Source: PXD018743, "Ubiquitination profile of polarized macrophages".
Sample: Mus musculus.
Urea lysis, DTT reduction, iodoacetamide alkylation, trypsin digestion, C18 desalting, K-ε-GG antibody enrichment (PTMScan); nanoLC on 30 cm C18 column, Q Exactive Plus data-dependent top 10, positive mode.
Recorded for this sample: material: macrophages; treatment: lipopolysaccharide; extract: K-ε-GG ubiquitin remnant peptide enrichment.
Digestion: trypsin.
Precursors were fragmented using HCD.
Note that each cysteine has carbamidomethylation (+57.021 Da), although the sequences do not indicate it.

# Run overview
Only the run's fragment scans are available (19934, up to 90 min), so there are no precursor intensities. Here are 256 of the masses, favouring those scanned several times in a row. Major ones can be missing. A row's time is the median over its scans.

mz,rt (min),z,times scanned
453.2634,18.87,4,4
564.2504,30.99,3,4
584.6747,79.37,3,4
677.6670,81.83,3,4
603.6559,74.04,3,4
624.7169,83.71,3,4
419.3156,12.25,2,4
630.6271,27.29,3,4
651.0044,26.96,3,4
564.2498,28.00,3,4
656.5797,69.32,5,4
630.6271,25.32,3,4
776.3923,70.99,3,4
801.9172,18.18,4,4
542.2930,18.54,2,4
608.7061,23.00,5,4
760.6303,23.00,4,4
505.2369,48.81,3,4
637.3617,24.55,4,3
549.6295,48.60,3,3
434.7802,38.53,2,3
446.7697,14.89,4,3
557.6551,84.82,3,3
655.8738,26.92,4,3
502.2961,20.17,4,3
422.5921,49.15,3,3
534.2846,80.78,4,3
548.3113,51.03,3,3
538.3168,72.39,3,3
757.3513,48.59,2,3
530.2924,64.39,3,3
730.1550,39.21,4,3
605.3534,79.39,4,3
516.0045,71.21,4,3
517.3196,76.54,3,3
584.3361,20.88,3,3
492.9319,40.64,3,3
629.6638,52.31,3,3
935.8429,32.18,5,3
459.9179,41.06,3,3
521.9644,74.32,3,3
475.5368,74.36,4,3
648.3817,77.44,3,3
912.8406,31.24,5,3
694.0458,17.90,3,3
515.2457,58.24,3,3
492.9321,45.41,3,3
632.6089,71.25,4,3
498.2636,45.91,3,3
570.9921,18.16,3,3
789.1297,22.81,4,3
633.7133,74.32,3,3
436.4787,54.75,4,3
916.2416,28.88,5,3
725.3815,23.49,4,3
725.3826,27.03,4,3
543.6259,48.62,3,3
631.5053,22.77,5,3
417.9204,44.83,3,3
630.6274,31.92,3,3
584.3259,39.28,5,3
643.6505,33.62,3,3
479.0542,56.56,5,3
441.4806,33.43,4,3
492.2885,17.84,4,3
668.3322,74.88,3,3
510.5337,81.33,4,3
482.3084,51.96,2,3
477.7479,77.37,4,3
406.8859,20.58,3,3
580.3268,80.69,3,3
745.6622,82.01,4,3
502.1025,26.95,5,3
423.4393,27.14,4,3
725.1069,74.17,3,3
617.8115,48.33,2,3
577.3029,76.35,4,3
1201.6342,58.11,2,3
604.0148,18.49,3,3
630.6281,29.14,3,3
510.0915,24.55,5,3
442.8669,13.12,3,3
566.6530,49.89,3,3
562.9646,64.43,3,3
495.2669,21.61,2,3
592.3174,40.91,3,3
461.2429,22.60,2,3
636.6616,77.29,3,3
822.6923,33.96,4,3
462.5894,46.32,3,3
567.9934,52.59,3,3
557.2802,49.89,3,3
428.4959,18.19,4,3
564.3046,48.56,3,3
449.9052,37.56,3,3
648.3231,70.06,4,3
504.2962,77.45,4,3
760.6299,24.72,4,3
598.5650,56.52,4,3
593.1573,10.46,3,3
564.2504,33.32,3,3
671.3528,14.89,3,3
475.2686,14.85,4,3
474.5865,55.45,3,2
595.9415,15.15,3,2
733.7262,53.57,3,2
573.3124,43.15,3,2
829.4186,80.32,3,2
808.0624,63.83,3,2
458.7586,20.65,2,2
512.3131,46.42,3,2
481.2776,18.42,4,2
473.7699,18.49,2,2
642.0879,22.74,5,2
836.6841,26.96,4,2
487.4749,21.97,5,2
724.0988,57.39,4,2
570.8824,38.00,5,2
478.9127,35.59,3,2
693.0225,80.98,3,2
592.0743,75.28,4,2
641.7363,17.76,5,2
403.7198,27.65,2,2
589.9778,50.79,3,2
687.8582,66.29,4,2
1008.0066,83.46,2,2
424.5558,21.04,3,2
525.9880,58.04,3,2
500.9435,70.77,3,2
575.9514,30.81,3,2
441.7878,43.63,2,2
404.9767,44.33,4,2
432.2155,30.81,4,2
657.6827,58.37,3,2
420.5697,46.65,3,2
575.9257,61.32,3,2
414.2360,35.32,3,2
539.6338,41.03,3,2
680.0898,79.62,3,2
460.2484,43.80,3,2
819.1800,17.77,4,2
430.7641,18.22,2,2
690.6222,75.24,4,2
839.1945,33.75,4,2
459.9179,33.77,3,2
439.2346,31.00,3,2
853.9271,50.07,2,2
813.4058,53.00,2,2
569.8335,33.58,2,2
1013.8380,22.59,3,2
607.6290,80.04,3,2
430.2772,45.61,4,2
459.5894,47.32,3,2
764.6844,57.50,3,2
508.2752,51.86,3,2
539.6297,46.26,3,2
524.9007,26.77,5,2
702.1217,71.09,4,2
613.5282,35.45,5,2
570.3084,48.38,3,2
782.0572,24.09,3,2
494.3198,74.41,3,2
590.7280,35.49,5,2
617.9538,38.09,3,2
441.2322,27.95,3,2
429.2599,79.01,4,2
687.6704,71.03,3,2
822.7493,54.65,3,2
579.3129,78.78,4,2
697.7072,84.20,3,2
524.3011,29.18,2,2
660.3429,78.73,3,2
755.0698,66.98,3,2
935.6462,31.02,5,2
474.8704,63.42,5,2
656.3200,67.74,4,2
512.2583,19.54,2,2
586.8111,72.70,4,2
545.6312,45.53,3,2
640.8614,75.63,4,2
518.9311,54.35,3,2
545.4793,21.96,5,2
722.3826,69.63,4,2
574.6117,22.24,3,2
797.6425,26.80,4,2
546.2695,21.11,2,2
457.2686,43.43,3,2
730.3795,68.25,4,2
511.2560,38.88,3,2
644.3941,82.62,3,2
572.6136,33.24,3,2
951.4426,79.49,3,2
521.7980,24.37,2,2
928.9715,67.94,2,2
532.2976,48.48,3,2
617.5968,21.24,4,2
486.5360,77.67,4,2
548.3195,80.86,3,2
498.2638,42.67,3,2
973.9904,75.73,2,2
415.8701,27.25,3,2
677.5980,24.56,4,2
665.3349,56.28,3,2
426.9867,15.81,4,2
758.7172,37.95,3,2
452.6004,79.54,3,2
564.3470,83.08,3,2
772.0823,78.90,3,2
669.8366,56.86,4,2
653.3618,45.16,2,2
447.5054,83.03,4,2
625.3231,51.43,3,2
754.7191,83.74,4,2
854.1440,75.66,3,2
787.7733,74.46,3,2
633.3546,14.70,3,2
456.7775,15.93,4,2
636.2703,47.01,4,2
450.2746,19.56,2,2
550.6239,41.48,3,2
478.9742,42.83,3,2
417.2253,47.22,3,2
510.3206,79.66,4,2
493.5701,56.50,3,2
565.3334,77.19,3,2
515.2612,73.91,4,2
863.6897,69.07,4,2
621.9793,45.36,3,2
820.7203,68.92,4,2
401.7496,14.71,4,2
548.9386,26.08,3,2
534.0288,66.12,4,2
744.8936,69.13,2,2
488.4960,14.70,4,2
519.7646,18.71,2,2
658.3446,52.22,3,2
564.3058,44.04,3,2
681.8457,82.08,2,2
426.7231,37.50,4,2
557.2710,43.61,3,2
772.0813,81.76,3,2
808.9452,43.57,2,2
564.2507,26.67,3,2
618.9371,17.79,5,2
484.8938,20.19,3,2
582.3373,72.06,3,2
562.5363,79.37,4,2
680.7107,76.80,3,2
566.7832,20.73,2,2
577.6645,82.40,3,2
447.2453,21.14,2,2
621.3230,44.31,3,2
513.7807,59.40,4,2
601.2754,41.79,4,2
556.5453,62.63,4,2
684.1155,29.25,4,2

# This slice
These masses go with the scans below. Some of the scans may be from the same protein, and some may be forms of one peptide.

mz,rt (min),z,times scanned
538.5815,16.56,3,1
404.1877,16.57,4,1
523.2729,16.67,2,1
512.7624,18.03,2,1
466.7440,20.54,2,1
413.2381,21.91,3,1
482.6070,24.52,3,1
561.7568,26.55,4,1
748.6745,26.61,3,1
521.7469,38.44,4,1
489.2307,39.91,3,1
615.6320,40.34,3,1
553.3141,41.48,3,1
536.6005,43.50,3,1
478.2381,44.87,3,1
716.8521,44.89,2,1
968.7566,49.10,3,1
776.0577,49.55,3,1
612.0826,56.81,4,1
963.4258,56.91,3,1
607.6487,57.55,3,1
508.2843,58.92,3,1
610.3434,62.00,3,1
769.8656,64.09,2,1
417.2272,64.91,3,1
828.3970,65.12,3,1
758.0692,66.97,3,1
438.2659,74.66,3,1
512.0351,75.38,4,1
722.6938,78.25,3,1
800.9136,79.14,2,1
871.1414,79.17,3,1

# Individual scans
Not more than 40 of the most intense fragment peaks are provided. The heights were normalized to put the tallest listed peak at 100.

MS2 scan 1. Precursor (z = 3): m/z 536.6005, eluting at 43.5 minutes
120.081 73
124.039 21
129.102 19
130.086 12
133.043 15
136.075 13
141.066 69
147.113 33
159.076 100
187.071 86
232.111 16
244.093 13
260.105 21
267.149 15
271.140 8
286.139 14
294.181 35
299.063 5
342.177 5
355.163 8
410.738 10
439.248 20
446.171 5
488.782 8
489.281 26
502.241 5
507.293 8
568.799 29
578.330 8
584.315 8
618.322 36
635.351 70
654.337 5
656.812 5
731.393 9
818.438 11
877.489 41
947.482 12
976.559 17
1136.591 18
First choice: GEGEVCVK(+114.04)GANVFK
Reliability: confident, 99%
Protein: Long-chain-fatty-acid--CoA ligase 1 (Acsl1, P41216)
Identified fragments: 147.113 -> y1 | 294.181 -> y2 | 507.293 -> y4 | 578.330 -> y5 | 635.351 -> y6 | 877.489 -> y7 | 439.248 -> y7 2+ | 976.559 -> y8 | 488.782 -> y8 2+ | 1136.591 -> y9 | 568.799 -> y9 2+ | 187.071 -> b2 | 244.093 -> b3 | 129.102 -> y1-H2O | 130.086 -> y1-NH3 | 489.281 -> y4-H2O | 159.076 -> a2 | 232.111 -> int. VC-CO | 260.105 -> int. VC | 286.139 -> int. GEV | 342.177 -> int. GANV | 446.171 -> int. GEVC | 502.241 -> int. CVK(+114.04) | 120.081 -> F immonium | 133.043 -> C(cam) immonium

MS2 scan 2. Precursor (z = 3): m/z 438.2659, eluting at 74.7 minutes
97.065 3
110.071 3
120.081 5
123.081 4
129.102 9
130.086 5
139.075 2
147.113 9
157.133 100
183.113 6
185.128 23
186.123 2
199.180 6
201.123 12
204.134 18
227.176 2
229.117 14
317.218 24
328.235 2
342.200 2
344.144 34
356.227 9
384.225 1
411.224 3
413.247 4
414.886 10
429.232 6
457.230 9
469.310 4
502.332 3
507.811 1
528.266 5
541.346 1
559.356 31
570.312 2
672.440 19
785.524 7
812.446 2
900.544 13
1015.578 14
First choice: AILDDLLK(+114.04)LGK
Reliability: confident, 99%
Protein: Long-chain-fatty-acid--CoA ligase 1 (Acsl1, P41216)
Identified fragments: 147.113 -> y1 | 204.134 -> y2 | 317.218 -> y3 | 559.356 -> y4 | 672.440 -> y5 | 785.524 -> y6 | 900.544 -> y7 | 1015.578 -> y8 | 185.128 -> b2 | 528.266 -> b5 | 129.102 -> y1-H2O | 130.086 -> y1-NH3 | 186.123 -> y2-H2O | 541.346 -> y4-H2O | 157.133 -> a2 | 199.180 -> int. IL-CO | 201.123 -> int. LD-CO | 227.176 -> int. IL | 229.117 -> int. LD | 328.235 -> int. LK(+114.04)-CO | 342.200 -> int. ILD | 344.144 -> int. LDD | 356.227 -> int. LK(+114.04) | 413.247 -> int. K(+114.04)LG | 457.230 -> int. ILDD | 469.310 -> int. LLK(+114.04)

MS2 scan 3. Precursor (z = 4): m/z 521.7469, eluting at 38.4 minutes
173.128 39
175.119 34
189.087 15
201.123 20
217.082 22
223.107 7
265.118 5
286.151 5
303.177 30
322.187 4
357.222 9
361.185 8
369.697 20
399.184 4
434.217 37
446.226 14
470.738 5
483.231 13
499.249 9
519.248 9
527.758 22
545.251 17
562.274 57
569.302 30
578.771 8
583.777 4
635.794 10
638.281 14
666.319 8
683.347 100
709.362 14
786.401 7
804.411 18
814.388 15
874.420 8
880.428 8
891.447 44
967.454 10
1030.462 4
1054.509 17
First choice: SIRPDNMSEYSK(+114.04)QMQR
Reliability: confident, 99%
Protein: Histone deacetylase 1 (Hdac1, O09106) (or a close relative)
Identified fragments: 175.119 -> y1 | 303.177 -> y2 | 434.217 -> y3 | 562.274 -> y4 | 804.411 -> y5 | 891.447 -> y6 | 446.226 -> y6 2+ | 1054.509 -> y7 | 527.758 -> y7 2+ | 635.794 -> y9 2+ | 666.319 -> y15 3+ | 201.123 -> b2 | 357.222 -> b3 | 569.302 -> b5 | 683.347 -> b6 | 814.388 -> b7 | 1030.462 -> b9 | 286.151 -> y2-NH3 | 545.251 -> y4-NH3 | 874.420 -> y6-NH3 | 519.248 -> y7-NH3 2+ | 399.184 -> b7-NH3 2+ | 173.128 -> a2 | 189.087 -> int. SE-CO | 217.082 -> int. SE | 483.231 -> int. RPDN

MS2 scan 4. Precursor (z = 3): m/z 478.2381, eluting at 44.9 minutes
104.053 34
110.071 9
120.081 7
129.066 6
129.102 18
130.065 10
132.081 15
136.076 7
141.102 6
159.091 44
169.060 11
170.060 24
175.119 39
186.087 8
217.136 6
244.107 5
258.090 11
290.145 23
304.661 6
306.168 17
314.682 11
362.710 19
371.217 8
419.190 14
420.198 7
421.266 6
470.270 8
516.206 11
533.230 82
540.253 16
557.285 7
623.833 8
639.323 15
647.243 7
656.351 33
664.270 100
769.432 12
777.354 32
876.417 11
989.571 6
First choice: WGAK(+114.04)VIMNEDR
Reliability: confident, 99%
Protein: Coagulation factor XIII A chain (F13a1, Q8BH61)
Identified fragments: 175.119 -> y1 | 290.145 -> y2 | 419.190 -> y3 | 533.230 -> y4 | 664.270 -> y5 | 777.354 -> y6 | 876.417 -> y7 | 244.107 -> b2 | 557.285 -> b4 | 656.351 -> b5 | 769.432 -> b6 | 516.206 -> y4-NH3 | 647.243 -> y5-NH3 | 540.253 -> b4-NH3 | 639.323 -> b5-NH3 | 129.066 -> int. GA | 470.270 -> int. GAK(+114.04)V | 104.053 -> M immonium | 159.091 -> W immonium

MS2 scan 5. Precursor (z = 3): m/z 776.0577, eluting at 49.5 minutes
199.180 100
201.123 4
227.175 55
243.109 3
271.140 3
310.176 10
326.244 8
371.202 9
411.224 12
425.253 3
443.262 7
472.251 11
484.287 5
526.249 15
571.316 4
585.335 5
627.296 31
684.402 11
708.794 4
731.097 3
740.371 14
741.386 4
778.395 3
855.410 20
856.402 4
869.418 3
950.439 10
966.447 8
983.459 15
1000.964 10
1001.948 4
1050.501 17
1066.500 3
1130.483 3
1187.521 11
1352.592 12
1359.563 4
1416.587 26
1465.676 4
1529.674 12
First choice: LIVTK(+114.04)QIGGDGM(+15.99)QDITDTYK
Reliability: confident, 99%
Protein: Coagulation factor XIII A chain (F13a1, Q8BH61)
Identified fragments: 310.176 -> y2 | 411.224 -> y3 | 526.249 -> y4 | 627.296 -> y5 | 740.371 -> y6 | 855.410 -> y7 | 983.459 -> y8 | 1130.483 -> y9 | 1187.521 -> y10 | 1359.563 -> y12 | 1416.587 -> y13 | 708.794 -> y13 2+ | 1529.674 -> y14 | 950.439 -> y16 2+ | 1000.964 -> y17 2+ | 1050.501 -> y18 2+ | 227.175 -> b2 | 326.244 -> b3 | 966.447 -> y8-NH3 | 1066.500 -> y9-CH4SO | 1352.592 -> y13-CH4SO | 1465.676 -> y14-CH4SO | 199.180 -> a2 | 201.123 -> int. VT | 371.202 -> int. K(+114.04)Q | 425.253 -> int. VTK(+114.04)-H2O | 443.262 -> int. VTK(+114.04) | 472.251 -> int. TK(+114.04)Q | 484.287 -> int. K(+114.04)QI | 571.316 -> int. VTK(+114.04)Q | 585.335 -> int. TK(+114.04)QI

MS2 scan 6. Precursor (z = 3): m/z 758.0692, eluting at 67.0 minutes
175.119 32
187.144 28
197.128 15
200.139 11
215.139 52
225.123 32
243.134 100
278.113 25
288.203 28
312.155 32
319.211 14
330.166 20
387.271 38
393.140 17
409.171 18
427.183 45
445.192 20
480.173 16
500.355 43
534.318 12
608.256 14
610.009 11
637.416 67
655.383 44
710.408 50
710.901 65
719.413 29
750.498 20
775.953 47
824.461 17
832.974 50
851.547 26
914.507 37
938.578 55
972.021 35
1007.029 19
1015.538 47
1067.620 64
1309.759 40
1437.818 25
First choice: QIQK(+114.04)EIWRIQDVM(+15.99)EGLR
Reliability: unlikely, 35%
Other possibilities: FSPDGKYLASCVQYRLVIR [unlikely, 20%]; none of these [possible, 45%]
Protein: Pleckstrin homology domain-containing family A member 6 (Plekha6, Q7TQG1), if the peptide is right
Identified fragments under the best match: 175.119 -> y1 | 1309.759 -> b9 | 655.383 -> b9 2+ | 1437.818 -> b10 | 719.413 -> b10 2+ | 1007.029 -> y15-H2O 2+ | 710.408 -> b10-H2O 2+ | 710.901 -> b10-NH3 2+

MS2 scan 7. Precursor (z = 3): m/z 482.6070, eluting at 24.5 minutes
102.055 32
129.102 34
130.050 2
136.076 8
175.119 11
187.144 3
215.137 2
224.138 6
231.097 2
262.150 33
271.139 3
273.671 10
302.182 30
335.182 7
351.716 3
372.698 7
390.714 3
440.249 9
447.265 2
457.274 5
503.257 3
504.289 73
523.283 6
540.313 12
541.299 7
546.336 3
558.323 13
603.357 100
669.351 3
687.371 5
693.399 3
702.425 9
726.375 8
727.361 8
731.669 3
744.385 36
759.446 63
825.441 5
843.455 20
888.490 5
First choice: KTLNTEGVVK(+114.04)SR
Reliability: confident, 99%
Protein: Coagulation factor XIII A chain (F13a1, Q8BH61)
Identified fragments: 175.119 -> y1 | 262.150 -> y2 | 504.289 -> y3 | 603.357 -> y4 | 302.182 -> y4 2+ | 702.425 -> y5 | 351.716 -> y5 2+ | 759.446 -> y6 | 888.490 -> y7 | 457.274 -> b4 | 558.323 -> b5 | 687.371 -> b6 | 744.385 -> b7 | 372.698 -> b7 2+ | 843.455 -> b8 | 440.249 -> b4-NH3 | 540.313 -> b5-H2O | 541.299 -> b5-NH3 | 669.351 -> b6-H2O | 335.182 -> b6-H2O 2+ | 726.375 -> b7-H2O | 727.361 -> b7-NH3 | 825.441 -> b8-H2O | 187.144 -> int. TL-CO | 215.137 -> int. TL | 231.097 -> int. TE | 102.055 -> E immonium

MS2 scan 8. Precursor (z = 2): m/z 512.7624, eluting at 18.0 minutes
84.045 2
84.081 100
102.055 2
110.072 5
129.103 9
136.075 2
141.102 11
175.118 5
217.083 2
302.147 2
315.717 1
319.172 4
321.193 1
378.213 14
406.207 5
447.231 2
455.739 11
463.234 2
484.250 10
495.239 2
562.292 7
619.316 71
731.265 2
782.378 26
First choice: K(+114.04)YGGSVGSR
Reliability: confident, 99%
Protein: UBX domain-containing protein 1 (Ubxn1, Q922Y1)
Identified fragments: 175.118 -> y1 | 319.172 -> y3 | 562.292 -> y6 | 619.316 -> y7 | 782.378 -> y8 | 406.207 -> b2 | 463.234 -> b3 | 302.147 -> y3-NH3 | 378.213 -> a2 | 136.075 -> Y immonium

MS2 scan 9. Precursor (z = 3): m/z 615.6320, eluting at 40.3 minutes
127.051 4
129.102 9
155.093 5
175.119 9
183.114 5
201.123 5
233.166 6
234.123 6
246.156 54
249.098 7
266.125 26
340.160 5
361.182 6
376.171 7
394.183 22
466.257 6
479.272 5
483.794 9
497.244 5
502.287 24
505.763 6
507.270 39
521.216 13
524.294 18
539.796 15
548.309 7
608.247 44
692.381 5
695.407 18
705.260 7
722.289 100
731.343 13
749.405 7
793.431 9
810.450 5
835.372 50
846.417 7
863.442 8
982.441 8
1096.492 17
First choice: HQQIK(+114.04)NFLNSCDAR
Reliability: confident, 99%
Protein: Kinetochore-associated protein 1 (Kntc1, Q8C3Y4)
Identified fragments: 175.119 -> y1 | 246.156 -> y2 | 361.182 -> y3 | 521.216 -> y4 | 608.247 -> y5 | 722.289 -> y6 | 835.372 -> y7 | 982.441 -> y8 | 1096.492 -> y9 | 266.125 -> b2 | 394.183 -> b3 | 507.270 -> b4 | 749.405 -> b5 | 863.442 -> b6 | 505.763 -> b7 2+ | 705.260 -> y6-NH3 | 249.098 -> b2-NH3 | 376.171 -> b3-H2O | 846.417 -> b6-NH3 | 497.244 -> b7-NH3 2+ | 479.272 -> a4

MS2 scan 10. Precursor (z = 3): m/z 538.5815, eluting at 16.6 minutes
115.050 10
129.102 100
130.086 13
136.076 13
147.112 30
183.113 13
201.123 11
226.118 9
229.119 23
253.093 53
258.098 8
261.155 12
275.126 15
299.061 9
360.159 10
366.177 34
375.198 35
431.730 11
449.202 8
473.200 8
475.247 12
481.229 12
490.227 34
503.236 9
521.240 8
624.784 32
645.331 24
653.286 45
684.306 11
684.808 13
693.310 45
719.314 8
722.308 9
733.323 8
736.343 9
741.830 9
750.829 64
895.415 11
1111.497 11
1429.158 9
First choice: IDHHTDK(+114.04)YDNNK
Reliability: confident, 99%
Protein: Coagulation factor XIII A chain (F13a1, Q8BH61)
Identified fragments: 147.112 -> y1 | 261.155 -> y2 | 375.198 -> y3 | 490.227 -> y4 | 653.286 -> y5 | 895.415 -> y6 | 1111.497 -> y8 | 624.784 -> y9 2+ | 693.310 -> y10 2+ | 750.829 -> y11 2+ | 229.119 -> b2 | 366.177 -> b3 | 503.236 -> b4 | 719.314 -> b6 | 360.159 -> b6 2+ | 481.229 -> b7 2+ | 129.102 -> y1-H2O | 130.086 -> y1-NH3 | 473.200 -> y4-NH3 | 684.306 -> y10-H2O 2+ | 684.808 -> y10-NH3 2+ | 741.830 -> y11-H2O 2+ | 201.123 -> a2 | 253.093 -> int. DH | 275.126 -> int. HH | 136.076 -> Y immonium

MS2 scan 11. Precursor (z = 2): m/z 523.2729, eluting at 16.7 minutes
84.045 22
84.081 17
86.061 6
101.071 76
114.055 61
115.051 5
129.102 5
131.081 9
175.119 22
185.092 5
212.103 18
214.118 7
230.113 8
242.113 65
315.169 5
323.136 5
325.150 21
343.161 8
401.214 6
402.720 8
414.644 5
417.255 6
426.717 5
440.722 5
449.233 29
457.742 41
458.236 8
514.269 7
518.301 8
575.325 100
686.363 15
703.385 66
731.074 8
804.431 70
First choice: (+42.01)-AQTQGTK(+114.04)R
Reliability: confident, 99%
Protein: Histone deacetylase 1 (Hdac1, O09106)
Identified fragments: 175.119 -> y1 | 417.255 -> y2 | 518.301 -> y3 | 575.325 -> y4 | 703.385 -> y5 | 804.431 -> y6 | 402.720 -> y6 2+ | 114.055 -> b1 | 242.113 -> b2 | 343.161 -> b3 | 686.363 -> y5-NH3 | 457.742 -> y7-H2O 2+ | 458.236 -> y7-NH3 2+ | 325.150 -> b3-H2O | 86.061 -> a1 | 214.118 -> a2 | 315.169 -> a3 | 514.269 -> precursor-H2O 2+ | 212.103 -> int. QT-H2O | 230.113 -> int. QT | 401.214 -> int. GTK(+114.04) | 84.045 -> Q-NH3 immonium | 101.071 -> Q immonium

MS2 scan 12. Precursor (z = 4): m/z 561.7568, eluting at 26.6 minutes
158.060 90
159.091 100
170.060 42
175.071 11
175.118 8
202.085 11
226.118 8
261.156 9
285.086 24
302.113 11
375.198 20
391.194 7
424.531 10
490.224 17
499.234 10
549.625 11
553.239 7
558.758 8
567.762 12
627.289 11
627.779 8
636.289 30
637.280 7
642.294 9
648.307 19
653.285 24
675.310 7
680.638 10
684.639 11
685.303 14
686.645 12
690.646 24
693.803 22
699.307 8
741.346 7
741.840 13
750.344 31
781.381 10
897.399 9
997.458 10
Relative to scan 10, this peptide measures about 630.28 Da heavier. Recurring here: that scan's y2, y3, y4 and y5.
First choice: WDSNK(+114.04)IDHHTDKYDNNK
Reliability: confident, 99%
Protein: Coagulation factor XIII A chain (F13a1, Q8BH61)
Identified fragments: 261.156 -> y2 | 375.198 -> y3 | 490.224 -> y4 | 653.285 -> y5 | 781.381 -> y6 | 391.194 -> y6 2+ | 997.458 -> y8 | 499.234 -> y8 2+ | 567.762 -> y9 2+ | 636.289 -> y10 2+ | 424.531 -> y10 3+ | 693.803 -> y11 2+ | 750.344 -> y12 2+ | 648.307 -> y15 3+ | 686.645 -> y16 3+ | 302.113 -> b2 | 558.758 -> y9-H2O 2+ | 627.289 -> y10-H2O 2+ | 627.779 -> y10-NH3 2+ | 741.346 -> y12-H2O 2+ | 741.840 -> y12-NH3 2+ | 159.091 -> W immonium

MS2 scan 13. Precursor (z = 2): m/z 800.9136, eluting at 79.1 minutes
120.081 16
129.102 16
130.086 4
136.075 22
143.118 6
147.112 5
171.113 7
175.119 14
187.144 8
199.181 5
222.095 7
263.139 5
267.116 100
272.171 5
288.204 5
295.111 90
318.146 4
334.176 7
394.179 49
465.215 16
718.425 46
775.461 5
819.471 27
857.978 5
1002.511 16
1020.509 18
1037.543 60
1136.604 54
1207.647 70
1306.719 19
First choice: MYVAVW(+31.99)TPYGILR
Reliability: probable, 90%
Protein: Coagulation factor XIII A chain (F13a1, Q8BH61)
Identified fragments: 175.119 -> y1 | 288.204 -> y2 | 718.425 -> y6 | 819.471 -> y7 | 1037.543 -> y8 | 1136.604 -> y9 | 1207.647 -> y10 | 1306.719 -> y11 | 295.111 -> b2 | 394.179 -> b3 | 465.215 -> b4 | 1020.509 -> y8-NH3 | 267.116 -> a2 | 143.118 -> int. VA-CO | 171.113 -> int. VA | 263.139 -> int. YV | 318.146 -> int. VW(+31.99) | 334.176 -> int. YVA | 136.075 -> Y immonium

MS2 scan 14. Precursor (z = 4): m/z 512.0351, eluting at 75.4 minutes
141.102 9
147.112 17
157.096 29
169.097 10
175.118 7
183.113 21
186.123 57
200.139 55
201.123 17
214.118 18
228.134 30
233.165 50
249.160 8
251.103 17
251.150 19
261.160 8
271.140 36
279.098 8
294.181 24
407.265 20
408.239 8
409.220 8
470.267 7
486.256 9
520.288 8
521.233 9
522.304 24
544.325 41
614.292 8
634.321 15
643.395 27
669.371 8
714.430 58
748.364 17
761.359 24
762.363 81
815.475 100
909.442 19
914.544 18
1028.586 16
First choice: GVNLK(+114.04)DYLNVTAVHLFK
Reliability: confident, 99%
Protein: Coagulation factor XIII A chain (F13a1, Q8BH61)
Identified fragments: 147.112 -> y1 | 294.181 -> y2 | 407.265 -> y3 | 544.325 -> y4 | 643.395 -> y5 | 714.430 -> y6 | 815.475 -> y7 | 408.239 -> y7 2+ | 914.544 -> y8 | 1028.586 -> y9 | 157.096 -> b2 | 271.140 -> b3 | 183.113 -> int. VT-H2O | 186.123 -> int. VN-CO | 200.139 -> int. NL-CO | 201.123 -> int. VT | 214.118 -> int. VN | 228.134 -> int. NL | 233.165 -> int. LF-CO | 251.103 -> int. DY-CO | 251.150 -> int. HL | 261.160 -> int. LF | 279.098 -> int. DY | 409.220 -> int. TAVH | 521.233 -> int. K(+114.04)DY | 634.321 -> int. LK(+114.04)DY

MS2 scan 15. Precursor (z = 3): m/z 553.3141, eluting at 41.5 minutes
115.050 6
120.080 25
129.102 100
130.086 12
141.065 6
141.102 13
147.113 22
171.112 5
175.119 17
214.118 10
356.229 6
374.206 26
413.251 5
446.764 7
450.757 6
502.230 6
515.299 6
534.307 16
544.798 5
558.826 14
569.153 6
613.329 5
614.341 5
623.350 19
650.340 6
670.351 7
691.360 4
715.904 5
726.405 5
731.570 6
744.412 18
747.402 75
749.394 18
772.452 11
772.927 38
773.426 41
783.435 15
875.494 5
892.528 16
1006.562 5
First choice: LGK(+114.04)EAGLKPFEQVK
Reliability: confident, 99%
Protein: Long-chain-fatty-acid--CoA ligase 1 (Acsl1, P41216)
Identified fragments: 147.113 -> y1 | 747.402 -> y6 | 374.206 -> y6 2+ | 875.494 -> y7 | 558.826 -> y10 2+ | 623.350 -> y11 2+ | 744.412 -> y12 2+ | 772.927 -> y13 2+ | 171.112 -> b2 | 413.251 -> b3 | 613.329 -> b5 | 670.351 -> b6 | 783.435 -> b7 | 129.102 -> y1-H2O | 130.086 -> y1-NH3 | 356.229 -> y3-H2O | 614.341 -> y11-H2O 2+ | 502.230 -> int. PFEQ | 120.080 -> F immonium | 773.426 -> y13 2+ iso1

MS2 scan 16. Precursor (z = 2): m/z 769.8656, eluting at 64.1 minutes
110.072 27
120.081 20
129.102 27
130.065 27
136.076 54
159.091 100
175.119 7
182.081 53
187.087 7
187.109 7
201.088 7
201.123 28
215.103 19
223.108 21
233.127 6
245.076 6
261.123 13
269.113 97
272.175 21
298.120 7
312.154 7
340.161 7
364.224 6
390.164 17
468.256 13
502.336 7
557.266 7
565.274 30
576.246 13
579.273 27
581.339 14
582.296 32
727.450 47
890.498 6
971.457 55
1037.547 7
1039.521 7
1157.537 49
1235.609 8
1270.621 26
First choice: K(+114.04)PNQPYEWISY
Reliability: confident, 99%
Protein: Long-chain-fatty-acid--CoA ligase 1 (Acsl1, P41216)
Identified fragments: 182.081 -> y1 | 269.113 -> y2 | 582.296 -> b4 | 971.457 -> b7 | 1157.537 -> b8 | 579.273 -> b8 2+ | 1270.621 -> b9 | 565.274 -> b4-NH3 | 201.123 -> int. IS | 233.127 -> int. PY-CO | 261.123 -> int. PY | 340.161 -> int. PNQ | 390.164 -> int. PYE | 576.246 -> int. PYEW | 136.076 -> Y immonium | 159.091 -> W immonium

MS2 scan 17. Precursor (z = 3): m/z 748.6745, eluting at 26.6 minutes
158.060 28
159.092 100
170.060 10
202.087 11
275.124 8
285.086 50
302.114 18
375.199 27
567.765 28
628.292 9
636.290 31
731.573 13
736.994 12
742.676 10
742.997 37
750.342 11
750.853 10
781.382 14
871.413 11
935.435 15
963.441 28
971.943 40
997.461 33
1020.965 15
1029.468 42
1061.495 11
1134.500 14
Same neutral mass as scan 12, at another charge and at about the same time. Shared peaks include scan 12's b2, y3, y6, y8, y9 2+, y10 2+ and y12 2+.
First choice: WDSNK(+114.04)IDHHTDKYDNNK
Reliability: confident, 99%
Protein: Coagulation factor XIII A chain (F13a1, Q8BH61)
Identified fragments: 375.199 -> y3 | 781.382 -> y6 | 997.461 -> y8 | 1134.500 -> y9 | 567.765 -> y9 2+ | 636.290 -> y10 2+ | 750.342 -> y12 2+ | 871.413 -> y13 2+ | 971.943 -> y15 2+ | 1029.468 -> y16 2+ | 302.114 -> b2 | 963.441 -> y15-NH3 2+ | 1020.965 -> y16-NH3 2+ | 742.676 -> precursor-H2O 3+ | 742.997 -> precursor-NH3 3+ | 275.124 -> int. HH | 159.092 -> W immonium

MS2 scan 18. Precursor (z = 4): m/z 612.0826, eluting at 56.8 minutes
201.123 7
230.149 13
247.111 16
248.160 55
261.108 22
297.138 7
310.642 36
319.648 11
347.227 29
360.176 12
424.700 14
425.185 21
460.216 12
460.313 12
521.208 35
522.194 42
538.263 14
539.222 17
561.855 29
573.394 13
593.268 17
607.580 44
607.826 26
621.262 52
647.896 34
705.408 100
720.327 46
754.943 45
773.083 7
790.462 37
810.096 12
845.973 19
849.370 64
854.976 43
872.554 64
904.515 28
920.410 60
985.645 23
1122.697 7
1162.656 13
First choice: QDGTHVVEAVDATHIGK(+114.04)LIVTK
Reliability: confident, 99%
Protein: Coagulation factor XIII A chain (F13a1, Q8BH61)
Identified fragments: 248.160 -> y2 | 347.227 -> y3 | 460.313 -> y4 | 573.394 -> y5 | 872.554 -> y7 | 985.645 -> y8 | 1122.697 -> y9 | 561.855 -> y9 2+ | 647.896 -> y11 2+ | 705.408 -> y12 2+ | 754.943 -> y13 2+ | 790.462 -> y14 2+ | 854.976 -> y15 2+ | 904.515 -> y16 2+ | 773.083 -> y21 3+ | 539.222 -> b5 | 319.648 -> b6 2+ | 230.149 -> y2-H2O | 845.973 -> y15-H2O 2+ | 521.208 -> b5-H2O | 522.194 -> b5-NH3 | 261.108 -> b5-H2O 2+ | 621.262 -> b6-NH3 | 310.642 -> b6-H2O 2+ | 720.327 -> b7-NH3 | 360.176 -> b7-H2O 2+ | 849.370 -> b8-NH3 | 424.700 -> b8-H2O 2+ | 425.185 -> b8-NH3 2+ | 920.410 -> b9-NH3 | 460.216 -> b9-H2O 2+ | 607.580 -> precursor-H2O 4+ | 607.826 -> precursor-NH3 4+ | 201.123 -> int. VT

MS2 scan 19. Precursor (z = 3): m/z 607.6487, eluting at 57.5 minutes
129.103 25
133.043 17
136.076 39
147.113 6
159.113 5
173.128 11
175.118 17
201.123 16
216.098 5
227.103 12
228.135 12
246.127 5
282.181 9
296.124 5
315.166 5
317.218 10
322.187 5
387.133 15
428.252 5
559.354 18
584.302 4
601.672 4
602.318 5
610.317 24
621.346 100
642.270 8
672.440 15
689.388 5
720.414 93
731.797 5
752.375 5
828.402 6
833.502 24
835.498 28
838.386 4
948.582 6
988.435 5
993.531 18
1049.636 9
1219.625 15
First choice: LSVQSSPECIVGK(+114.04)FR
Reliability: confident, 99%
Protein: Coagulation factor XIII A chain (F13a1, Q8BH61)
Identified fragments: 175.118 -> y1 | 322.187 -> y2 | 621.346 -> y4 | 720.414 -> y5 | 833.502 -> y6 | 993.531 -> y7 | 1219.625 -> y9 | 610.317 -> y9 2+ | 201.123 -> b2 | 428.252 -> b4 | 602.318 -> b6 | 828.402 -> b8 | 988.435 -> b9 | 752.375 -> y12-H2O 2+ | 282.181 -> b3-H2O | 584.302 -> b6-H2O | 173.128 -> a2 | 216.098 -> int. QS | 227.103 -> int. PE | 228.135 -> int. VQ | 315.166 -> int. SVQ | 387.133 -> int. PEC | 133.043 -> C(cam) immonium

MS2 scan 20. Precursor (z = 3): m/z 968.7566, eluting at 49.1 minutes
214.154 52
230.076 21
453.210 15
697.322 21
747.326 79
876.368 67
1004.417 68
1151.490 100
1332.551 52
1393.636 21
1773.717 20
First choice: QIGGDGM(+15.99)QDITDTYK(+114.04)FQEGQEEER
Reliability: possible, 60%
Other possibilities: none of these [possible, 40%]
Protein: Coagulation factor XIII A chain (F13a1, Q8BH61), if the peptide is right
Identified fragments: 747.326 -> y6 | 876.368 -> y7 | 1004.417 -> y8 | 1151.490 -> y9 | 1393.636 -> y10 | 697.322 -> y10 2+ | 453.210 -> b5-H2O | 214.154 -> a2 | 230.076 -> int. GGD

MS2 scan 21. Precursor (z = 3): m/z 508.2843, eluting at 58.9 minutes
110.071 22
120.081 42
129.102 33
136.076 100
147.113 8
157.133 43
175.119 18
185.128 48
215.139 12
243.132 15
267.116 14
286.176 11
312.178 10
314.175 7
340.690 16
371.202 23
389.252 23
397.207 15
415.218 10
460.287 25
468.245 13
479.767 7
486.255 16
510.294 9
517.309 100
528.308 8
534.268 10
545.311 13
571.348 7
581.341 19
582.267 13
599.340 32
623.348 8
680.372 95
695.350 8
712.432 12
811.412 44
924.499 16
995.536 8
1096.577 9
First choice: LALETALMYGAK(+114.04)K
Reliability: probable, 90%
Protein: Coagulation factor XIII A chain (F13a1, Q8BH61)
Identified fragments: 147.113 -> y1 | 389.252 -> y2 | 460.287 -> y3 | 517.309 -> y4 | 680.372 -> y5 | 340.690 -> y5 2+ | 811.412 -> y6 | 924.499 -> y7 | 995.536 -> y8 | 1096.577 -> y9 | 185.128 -> b2 | 528.308 -> b5 | 599.340 -> b6 | 712.432 -> b7 | 129.102 -> y1-H2O | 510.294 -> b5-H2O | 157.133 -> a2 | 571.348 -> a6 | 215.139 -> int. LE-CO | 243.132 -> int. LE | 286.176 -> int. TAL | 371.202 -> int. GAK(+114.04) | 415.218 -> int. ALET | 534.268 -> int. YGAK(+114.04) | 136.076 -> Y immonium

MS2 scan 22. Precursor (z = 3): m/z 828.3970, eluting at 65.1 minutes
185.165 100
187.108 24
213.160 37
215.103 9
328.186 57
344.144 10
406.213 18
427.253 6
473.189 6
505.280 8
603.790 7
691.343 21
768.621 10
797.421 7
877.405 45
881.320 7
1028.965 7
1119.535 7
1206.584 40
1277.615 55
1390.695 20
First choice: LVDVEEMNYLASK(+114.04)GEGEVCVK
Reliability: confident, 99%
Protein: Long-chain-fatty-acid--CoA ligase 1 (Acsl1, P41216)
Identified fragments: 406.213 -> y3 | 505.280 -> y4 | 691.343 -> y6 | 877.405 -> y8 | 1119.535 -> y9 | 603.790 -> y10 2+ | 1390.695 -> y12 | 1028.965 -> y17 2+ | 213.160 -> b2 | 328.186 -> b3 | 427.253 -> b4 | 1277.615 -> b11 | 185.165 -> a2 | 187.108 -> int. VD-CO | 215.103 -> int. VD | 344.144 -> int. DVE | 473.189 -> int. DVEE

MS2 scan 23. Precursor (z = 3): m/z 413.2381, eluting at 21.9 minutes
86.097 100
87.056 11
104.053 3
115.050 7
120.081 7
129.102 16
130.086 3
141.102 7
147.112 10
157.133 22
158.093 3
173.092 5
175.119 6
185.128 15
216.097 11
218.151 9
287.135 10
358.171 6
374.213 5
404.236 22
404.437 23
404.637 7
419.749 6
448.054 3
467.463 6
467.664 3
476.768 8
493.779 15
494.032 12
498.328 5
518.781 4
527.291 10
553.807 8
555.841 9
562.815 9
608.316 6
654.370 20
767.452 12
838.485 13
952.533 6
First choice: IATNALK(+114.04)GHAK
Reliability: confident, 99%
Protein: 2',5'-phosphodiesterase 12 (Pde12, Q3TIU4)
Identified fragments: 147.112 -> y1 | 218.151 -> y2 | 654.370 -> y5 | 767.452 -> y6 | 838.485 -> y7 | 419.749 -> y7 2+ | 952.533 -> y8 | 476.768 -> y8 2+ | 527.291 -> y9 2+ | 562.815 -> y10 2+ | 185.128 -> b2 | 129.102 -> y1-H2O | 130.086 -> y1-NH3 | 518.781 -> y9-NH3 2+ | 553.807 -> y10-H2O 2+ | 157.133 -> a2 | 173.092 -> int. AT | 216.097 -> int. TN | 287.135 -> int. ATN | 358.171 -> int. ATNA | 86.097 -> L/I immonium | 87.056 -> N immonium

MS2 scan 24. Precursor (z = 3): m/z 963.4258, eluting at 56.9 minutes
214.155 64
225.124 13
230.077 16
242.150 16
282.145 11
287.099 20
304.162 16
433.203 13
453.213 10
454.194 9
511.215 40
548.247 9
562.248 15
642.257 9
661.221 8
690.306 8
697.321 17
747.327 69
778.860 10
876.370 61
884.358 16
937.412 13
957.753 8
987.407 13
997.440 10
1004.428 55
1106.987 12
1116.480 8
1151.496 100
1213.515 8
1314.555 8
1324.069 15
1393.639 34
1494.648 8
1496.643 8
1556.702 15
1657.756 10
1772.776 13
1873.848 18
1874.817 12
First choice: QIGGDGMQDITDTYK(+114.04)FQEGQEEER
Reliability: confident, 99%
Protein: Coagulation factor XIII A chain (F13a1, Q8BH61)
Identified fragments: 304.162 -> y2 | 433.203 -> y3 | 562.248 -> y4 | 690.306 -> y5 | 747.327 -> y6 | 876.370 -> y7 | 1004.428 -> y8 | 1151.496 -> y9 | 1393.639 -> y10 | 697.321 -> y10 2+ | 1556.702 -> y11 | 778.860 -> y11 2+ | 1657.756 -> y12 | 1772.776 -> y13 | 937.412 -> y14 2+ | 1324.069 -> y22 2+ | 242.150 -> b2 | 987.407 -> y8-NH3 | 1106.987 -> y17-NH3 2+ | 225.124 -> b2-NH3 | 282.145 -> b3-NH3 | 453.213 -> b5-H2O | 454.194 -> b5-NH3 | 511.215 -> b6-NH3 | 642.257 -> b7-NH3 | 884.358 -> b9-H2O | 997.440 -> b10-H2O | 1213.515 -> b12-H2O | 1314.555 -> b13-H2O | 214.155 -> a2 | 957.753 -> precursor-NH3 3+ | 230.077 -> int. GGD | 287.099 -> int. GGDG

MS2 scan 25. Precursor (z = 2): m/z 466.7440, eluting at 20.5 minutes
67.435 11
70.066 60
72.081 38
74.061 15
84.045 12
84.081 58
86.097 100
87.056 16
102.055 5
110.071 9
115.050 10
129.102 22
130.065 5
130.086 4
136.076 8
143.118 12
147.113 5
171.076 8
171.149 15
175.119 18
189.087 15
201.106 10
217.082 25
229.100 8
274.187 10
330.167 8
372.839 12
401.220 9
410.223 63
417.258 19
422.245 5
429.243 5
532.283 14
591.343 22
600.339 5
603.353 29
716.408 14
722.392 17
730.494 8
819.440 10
First choice: TDLADK(+114.04)R
Reliability: confident, 99%
Protein: Ras-related protein Rab-6A (Rab6a, P35279) (or a close relative)
Identified fragments: 175.119 -> y1 | 417.258 -> y2 | 532.283 -> y3 | 716.408 -> y5 | 217.082 -> b2 | 330.167 -> b3 | 74.061 -> a1 | 189.087 -> a2 | 86.097 -> L/I immonium

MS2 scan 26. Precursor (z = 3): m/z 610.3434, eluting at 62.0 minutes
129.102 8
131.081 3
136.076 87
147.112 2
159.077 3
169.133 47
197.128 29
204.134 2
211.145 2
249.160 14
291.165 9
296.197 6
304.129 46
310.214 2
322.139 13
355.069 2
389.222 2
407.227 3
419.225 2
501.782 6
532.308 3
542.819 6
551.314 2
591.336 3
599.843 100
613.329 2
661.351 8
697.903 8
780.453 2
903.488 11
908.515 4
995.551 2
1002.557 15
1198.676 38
First choice: GTYIPVPVVK(+114.04)ELQSGK
Reliability: confident, 99%
Protein: Coagulation factor XIII A chain (F13a1, Q8BH61)
Identified fragments: 147.112 -> y1 | 204.134 -> y2 | 291.165 -> y3 | 419.225 -> y4 | 532.308 -> y5 | 661.351 -> y6 | 903.488 -> y7 | 1002.557 -> y8 | 501.782 -> y8 2+ | 551.314 -> y9 2+ | 1198.676 -> y10 | 599.843 -> y10 2+ | 697.903 -> y12 2+ | 591.336 -> y15 3+ | 159.077 -> b2 | 322.139 -> b3 | 129.102 -> y1-H2O | 304.129 -> b3-H2O | 613.329 -> b6-H2O | 908.515 -> b9-H2O | 131.081 -> a2 | 169.133 -> int. PV-CO | 197.128 -> int. PV | 211.145 -> int. IP | 296.197 -> int. VPV | 310.214 -> int. IPV | 136.076 -> Y immonium

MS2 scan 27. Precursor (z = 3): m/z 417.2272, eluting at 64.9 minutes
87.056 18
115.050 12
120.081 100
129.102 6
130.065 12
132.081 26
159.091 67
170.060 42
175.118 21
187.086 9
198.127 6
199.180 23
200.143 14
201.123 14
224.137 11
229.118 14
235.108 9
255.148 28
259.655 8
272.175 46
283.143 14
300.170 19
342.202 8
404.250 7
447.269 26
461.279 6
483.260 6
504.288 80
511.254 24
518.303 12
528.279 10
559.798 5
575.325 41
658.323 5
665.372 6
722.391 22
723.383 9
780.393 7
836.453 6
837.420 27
First choice: WLLDFASK(+114.04)R
Reliability: confident, 99%
Protein: Long-chain-fatty-acid--CoA ligase 1 (Acsl1, P41216)
Identified fragments: 175.118 -> y1 | 504.288 -> y3 | 575.325 -> y4 | 722.391 -> y5 | 837.420 -> y6 | 300.170 -> b2 | 528.279 -> b4 | 272.175 -> a2 | 201.123 -> int. LD-CO | 229.118 -> int. LD | 342.202 -> int. LLD | 120.081 -> F immonium | 159.091 -> W immonium

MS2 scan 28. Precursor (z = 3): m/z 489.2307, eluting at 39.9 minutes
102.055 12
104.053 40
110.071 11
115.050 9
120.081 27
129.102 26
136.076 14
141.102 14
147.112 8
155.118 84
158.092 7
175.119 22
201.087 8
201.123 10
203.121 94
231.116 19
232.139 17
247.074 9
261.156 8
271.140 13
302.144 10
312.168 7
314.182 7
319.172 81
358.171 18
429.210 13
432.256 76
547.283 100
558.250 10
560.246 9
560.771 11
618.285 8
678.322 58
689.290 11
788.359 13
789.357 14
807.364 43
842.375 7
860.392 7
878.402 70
First choice: VMDK(+114.04)AEMDLSGR
Reliability: confident, 99%
Protein: Coagulation factor XIII A chain (F13a1, Q8BH61)
Identified fragments: 175.119 -> y1 | 232.139 -> y2 | 319.172 -> y3 | 432.256 -> y4 | 547.283 -> y5 | 678.322 -> y6 | 807.364 -> y7 | 878.402 -> y8 | 560.771 -> y9 2+ | 618.285 -> y10 2+ | 231.116 -> b2 | 788.359 -> b6 | 158.092 -> y1-NH3 | 302.144 -> y3-NH3 | 789.357 -> y7-H2O | 860.392 -> y8-H2O | 203.121 -> a2 | 201.087 -> int. AE | 201.123 -> int. LS | 247.074 -> int. MD | 314.182 -> int. K(+114.04)A | 358.171 -> int. DK(+114.04) | 429.210 -> int. DK(+114.04)A | 558.250 -> int. DK(+114.04)AE | 560.246 -> int. MDK(+114.04)A | 102.055 -> E immonium | 104.053 -> M immonium

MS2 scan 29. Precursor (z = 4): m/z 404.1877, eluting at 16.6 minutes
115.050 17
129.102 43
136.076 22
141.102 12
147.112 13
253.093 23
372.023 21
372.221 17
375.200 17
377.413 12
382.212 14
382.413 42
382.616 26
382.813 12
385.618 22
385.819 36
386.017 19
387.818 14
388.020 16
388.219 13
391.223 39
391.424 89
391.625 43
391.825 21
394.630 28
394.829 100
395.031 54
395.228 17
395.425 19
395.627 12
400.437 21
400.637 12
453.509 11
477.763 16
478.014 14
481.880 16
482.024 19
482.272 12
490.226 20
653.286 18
The same neutral mass as scan 10, in a different charge state and at about the same time. Shared peaks include scan 10's y1, y3, y4 and y5.
First choice: IDHHTDK(+114.04)YDNNK
Reliability: probable, 90%
Protein: Coagulation factor XIII A chain (F13a1, Q8BH61)
Identified fragments: 147.112 -> y1 | 375.200 -> y3 | 490.226 -> y4 | 653.286 -> y5 | 129.102 -> y1-H2O | 136.076 -> Y immonium

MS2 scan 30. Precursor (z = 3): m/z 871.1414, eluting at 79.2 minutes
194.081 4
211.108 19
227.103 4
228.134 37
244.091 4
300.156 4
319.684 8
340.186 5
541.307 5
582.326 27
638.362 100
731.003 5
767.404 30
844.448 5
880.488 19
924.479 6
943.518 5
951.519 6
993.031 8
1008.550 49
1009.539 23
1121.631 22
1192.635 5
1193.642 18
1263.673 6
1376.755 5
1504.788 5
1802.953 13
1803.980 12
First choice: VQPELK(+114.04)PLENEVLGALEPPTAPR
Reliability: probable, 90%
Protein: E3 ubiquitin-protein ligase LRSAM1 (Lrsam1, Q80ZI6)
Identified fragments: 541.307 -> y5 | 638.362 -> y6 | 319.684 -> y6 2+ | 767.404 -> y7 | 880.488 -> y8 | 951.519 -> y9 | 1008.550 -> y10 | 1121.631 -> y11 | 1802.953 -> y17 | 1192.635 -> y21 2+ | 228.134 -> b2 | 844.448 -> y16-H2O 2+ | 211.108 -> b2-NH3 | 227.103 -> int. PE | 244.091 -> int. EN | 340.186 -> int. PEL | 582.326 -> int. PELK(+114.04)

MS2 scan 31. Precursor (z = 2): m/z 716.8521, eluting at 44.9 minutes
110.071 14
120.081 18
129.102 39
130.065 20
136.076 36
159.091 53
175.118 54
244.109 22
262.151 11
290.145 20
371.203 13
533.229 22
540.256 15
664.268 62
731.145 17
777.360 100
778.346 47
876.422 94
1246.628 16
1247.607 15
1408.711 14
Same neutral mass as scan 4, in a different charge state and at about the same time. Recurring here: that scan's b2, y1, y2, y4, y5, y6 and y7.
First choice: WGAK(+114.04)VIMNEDR
Reliability: confident, 99%
Protein: Coagulation factor XIII A chain (F13a1, Q8BH61)
Identified fragments: 175.118 -> y1 | 290.145 -> y2 | 533.229 -> y4 | 664.268 -> y5 | 777.360 -> y6 | 876.422 -> y7 | 1246.628 -> y10 | 244.109 -> b2 | 540.256 -> b4-NH3 | 371.203 -> int. GAK(+114.04) | 159.091 -> W immonium

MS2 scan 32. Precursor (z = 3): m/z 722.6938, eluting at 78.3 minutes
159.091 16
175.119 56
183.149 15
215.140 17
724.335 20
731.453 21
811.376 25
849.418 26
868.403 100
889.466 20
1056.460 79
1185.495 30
First choice: QALEK(+114.04)ALLEGMGSCLFER
Reliability: probable, 90%
Protein: Disintegrin and metalloproteinase domain-containing protein 15 (Adam15, O88839)
Identified fragments: 175.119 -> y1 | 724.335 -> y5 | 811.376 -> y6 | 868.403 -> y7 | 1056.460 -> y9 | 1185.495 -> y10 | 849.418 -> b15-H2O 2+

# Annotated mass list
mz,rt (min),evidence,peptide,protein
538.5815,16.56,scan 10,IDHHTDK(+114.04)YDNNK,F13a1
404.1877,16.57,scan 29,IDHHTDK(+114.04)YDNNK,F13a1
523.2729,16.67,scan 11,(+42.01)-AQTQGTK(+114.04)R,Hdac1
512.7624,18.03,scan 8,K(+114.04)YGGSVGSR,Ubxn1
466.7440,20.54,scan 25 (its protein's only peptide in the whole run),TDLADK(+114.04)R,Rab6a (or a close relative) (rests on one peptide)
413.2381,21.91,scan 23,IATNALK(+114.04)GHAK,Pde12
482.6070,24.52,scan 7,KTLNTEGVVK(+114.04)SR,F13a1
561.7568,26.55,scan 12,WDSNK(+114.04)IDHHTDKYDNNK,F13a1
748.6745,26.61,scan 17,WDSNK(+114.04)IDHHTDKYDNNK,F13a1
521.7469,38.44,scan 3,SIRPDNMSEYSK(+114.04)QMQR,Hdac1 (or a close relative)
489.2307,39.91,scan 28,VMDK(+114.04)AEMDLSGR,F13a1
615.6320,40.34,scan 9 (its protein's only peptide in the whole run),HQQIK(+114.04)NFLNSCDAR,Kntc1 (rests on one peptide)
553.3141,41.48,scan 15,LGK(+114.04)EAGLKPFEQVK,Acsl1
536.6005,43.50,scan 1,GEGEVCVK(+114.04)GANVFK,Acsl1
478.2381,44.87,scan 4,WGAK(+114.04)VIMNEDR,F13a1
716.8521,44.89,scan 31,WGAK(+114.04)VIMNEDR,F13a1
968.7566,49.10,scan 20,QIGGDGM(+15.99)QDITDTYK(+114.04)FQEGQEEER (uncertain),"F13a1, if the peptide is right"
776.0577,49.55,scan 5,LIVTK(+114.04)QIGGDGM(+15.99)QDITDTYK,F13a1
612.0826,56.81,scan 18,QDGTHVVEAVDATHIGK(+114.04)LIVTK,F13a1
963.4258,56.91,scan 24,QIGGDGMQDITDTYK(+114.04)FQEGQEEER,F13a1
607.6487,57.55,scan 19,LSVQSSPECIVGK(+114.04)FR,F13a1
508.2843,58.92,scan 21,LALETALMYGAK(+114.04)K,F13a1
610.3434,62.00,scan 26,GTYIPVPVVK(+114.04)ELQSGK,F13a1
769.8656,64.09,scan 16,K(+114.04)PNQPYEWISY,Acsl1
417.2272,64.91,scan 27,WLLDFASK(+114.04)R,Acsl1
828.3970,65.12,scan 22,LVDVEEMNYLASK(+114.04)GEGEVCVK,Acsl1
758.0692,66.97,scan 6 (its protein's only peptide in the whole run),QIQK(+114.04)EIWRIQDVM(+15.99)EGLR (only a guess),"Plekha6, if the peptide is right (rests on one peptide)"
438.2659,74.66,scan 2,AILDDLLK(+114.04)LGK,Acsl1
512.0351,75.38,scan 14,GVNLK(+114.04)DYLNVTAVHLFK,F13a1
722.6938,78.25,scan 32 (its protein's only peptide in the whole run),QALEK(+114.04)ALLEGMGSCLFER,Adam15 (rests on one peptide)
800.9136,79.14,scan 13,MYVAVW(+31.99)TPYGILR,F13a1
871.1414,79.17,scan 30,VQPELK(+114.04)PLENEVLGALEPPTAPR,Lrsam1

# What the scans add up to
- Scans 1, 2, 15, 16, 22 and 27: 6 peptides of Long-chain-fatty-acid--CoA ligase 1 (Acsl1, P41216). These scans cover residues 114-124, 389-397, 492-518 and 634-655 of its 699 residues.
- Scans 3 and 11: 2 peptides of Histone deacetylase 1 (Hdac1, O09106). These scans cover residues 2-9 and 78-93 of its 482 residues. 1 of the peptides could also come from a close relative.
- Scans 4, 5, 7, 10, 12, 13, 14, 17, 18, 19, 21, 24, 26, 28, 29 and 31: 13 peptides of Coagulation factor XIII A chain (F13a1, Q8BH61). These scans cover residues 39-55, 58-74, 115-141, 145-172, 242-253 and 447-516 of its 732 residues. Scan 20 may belong here too.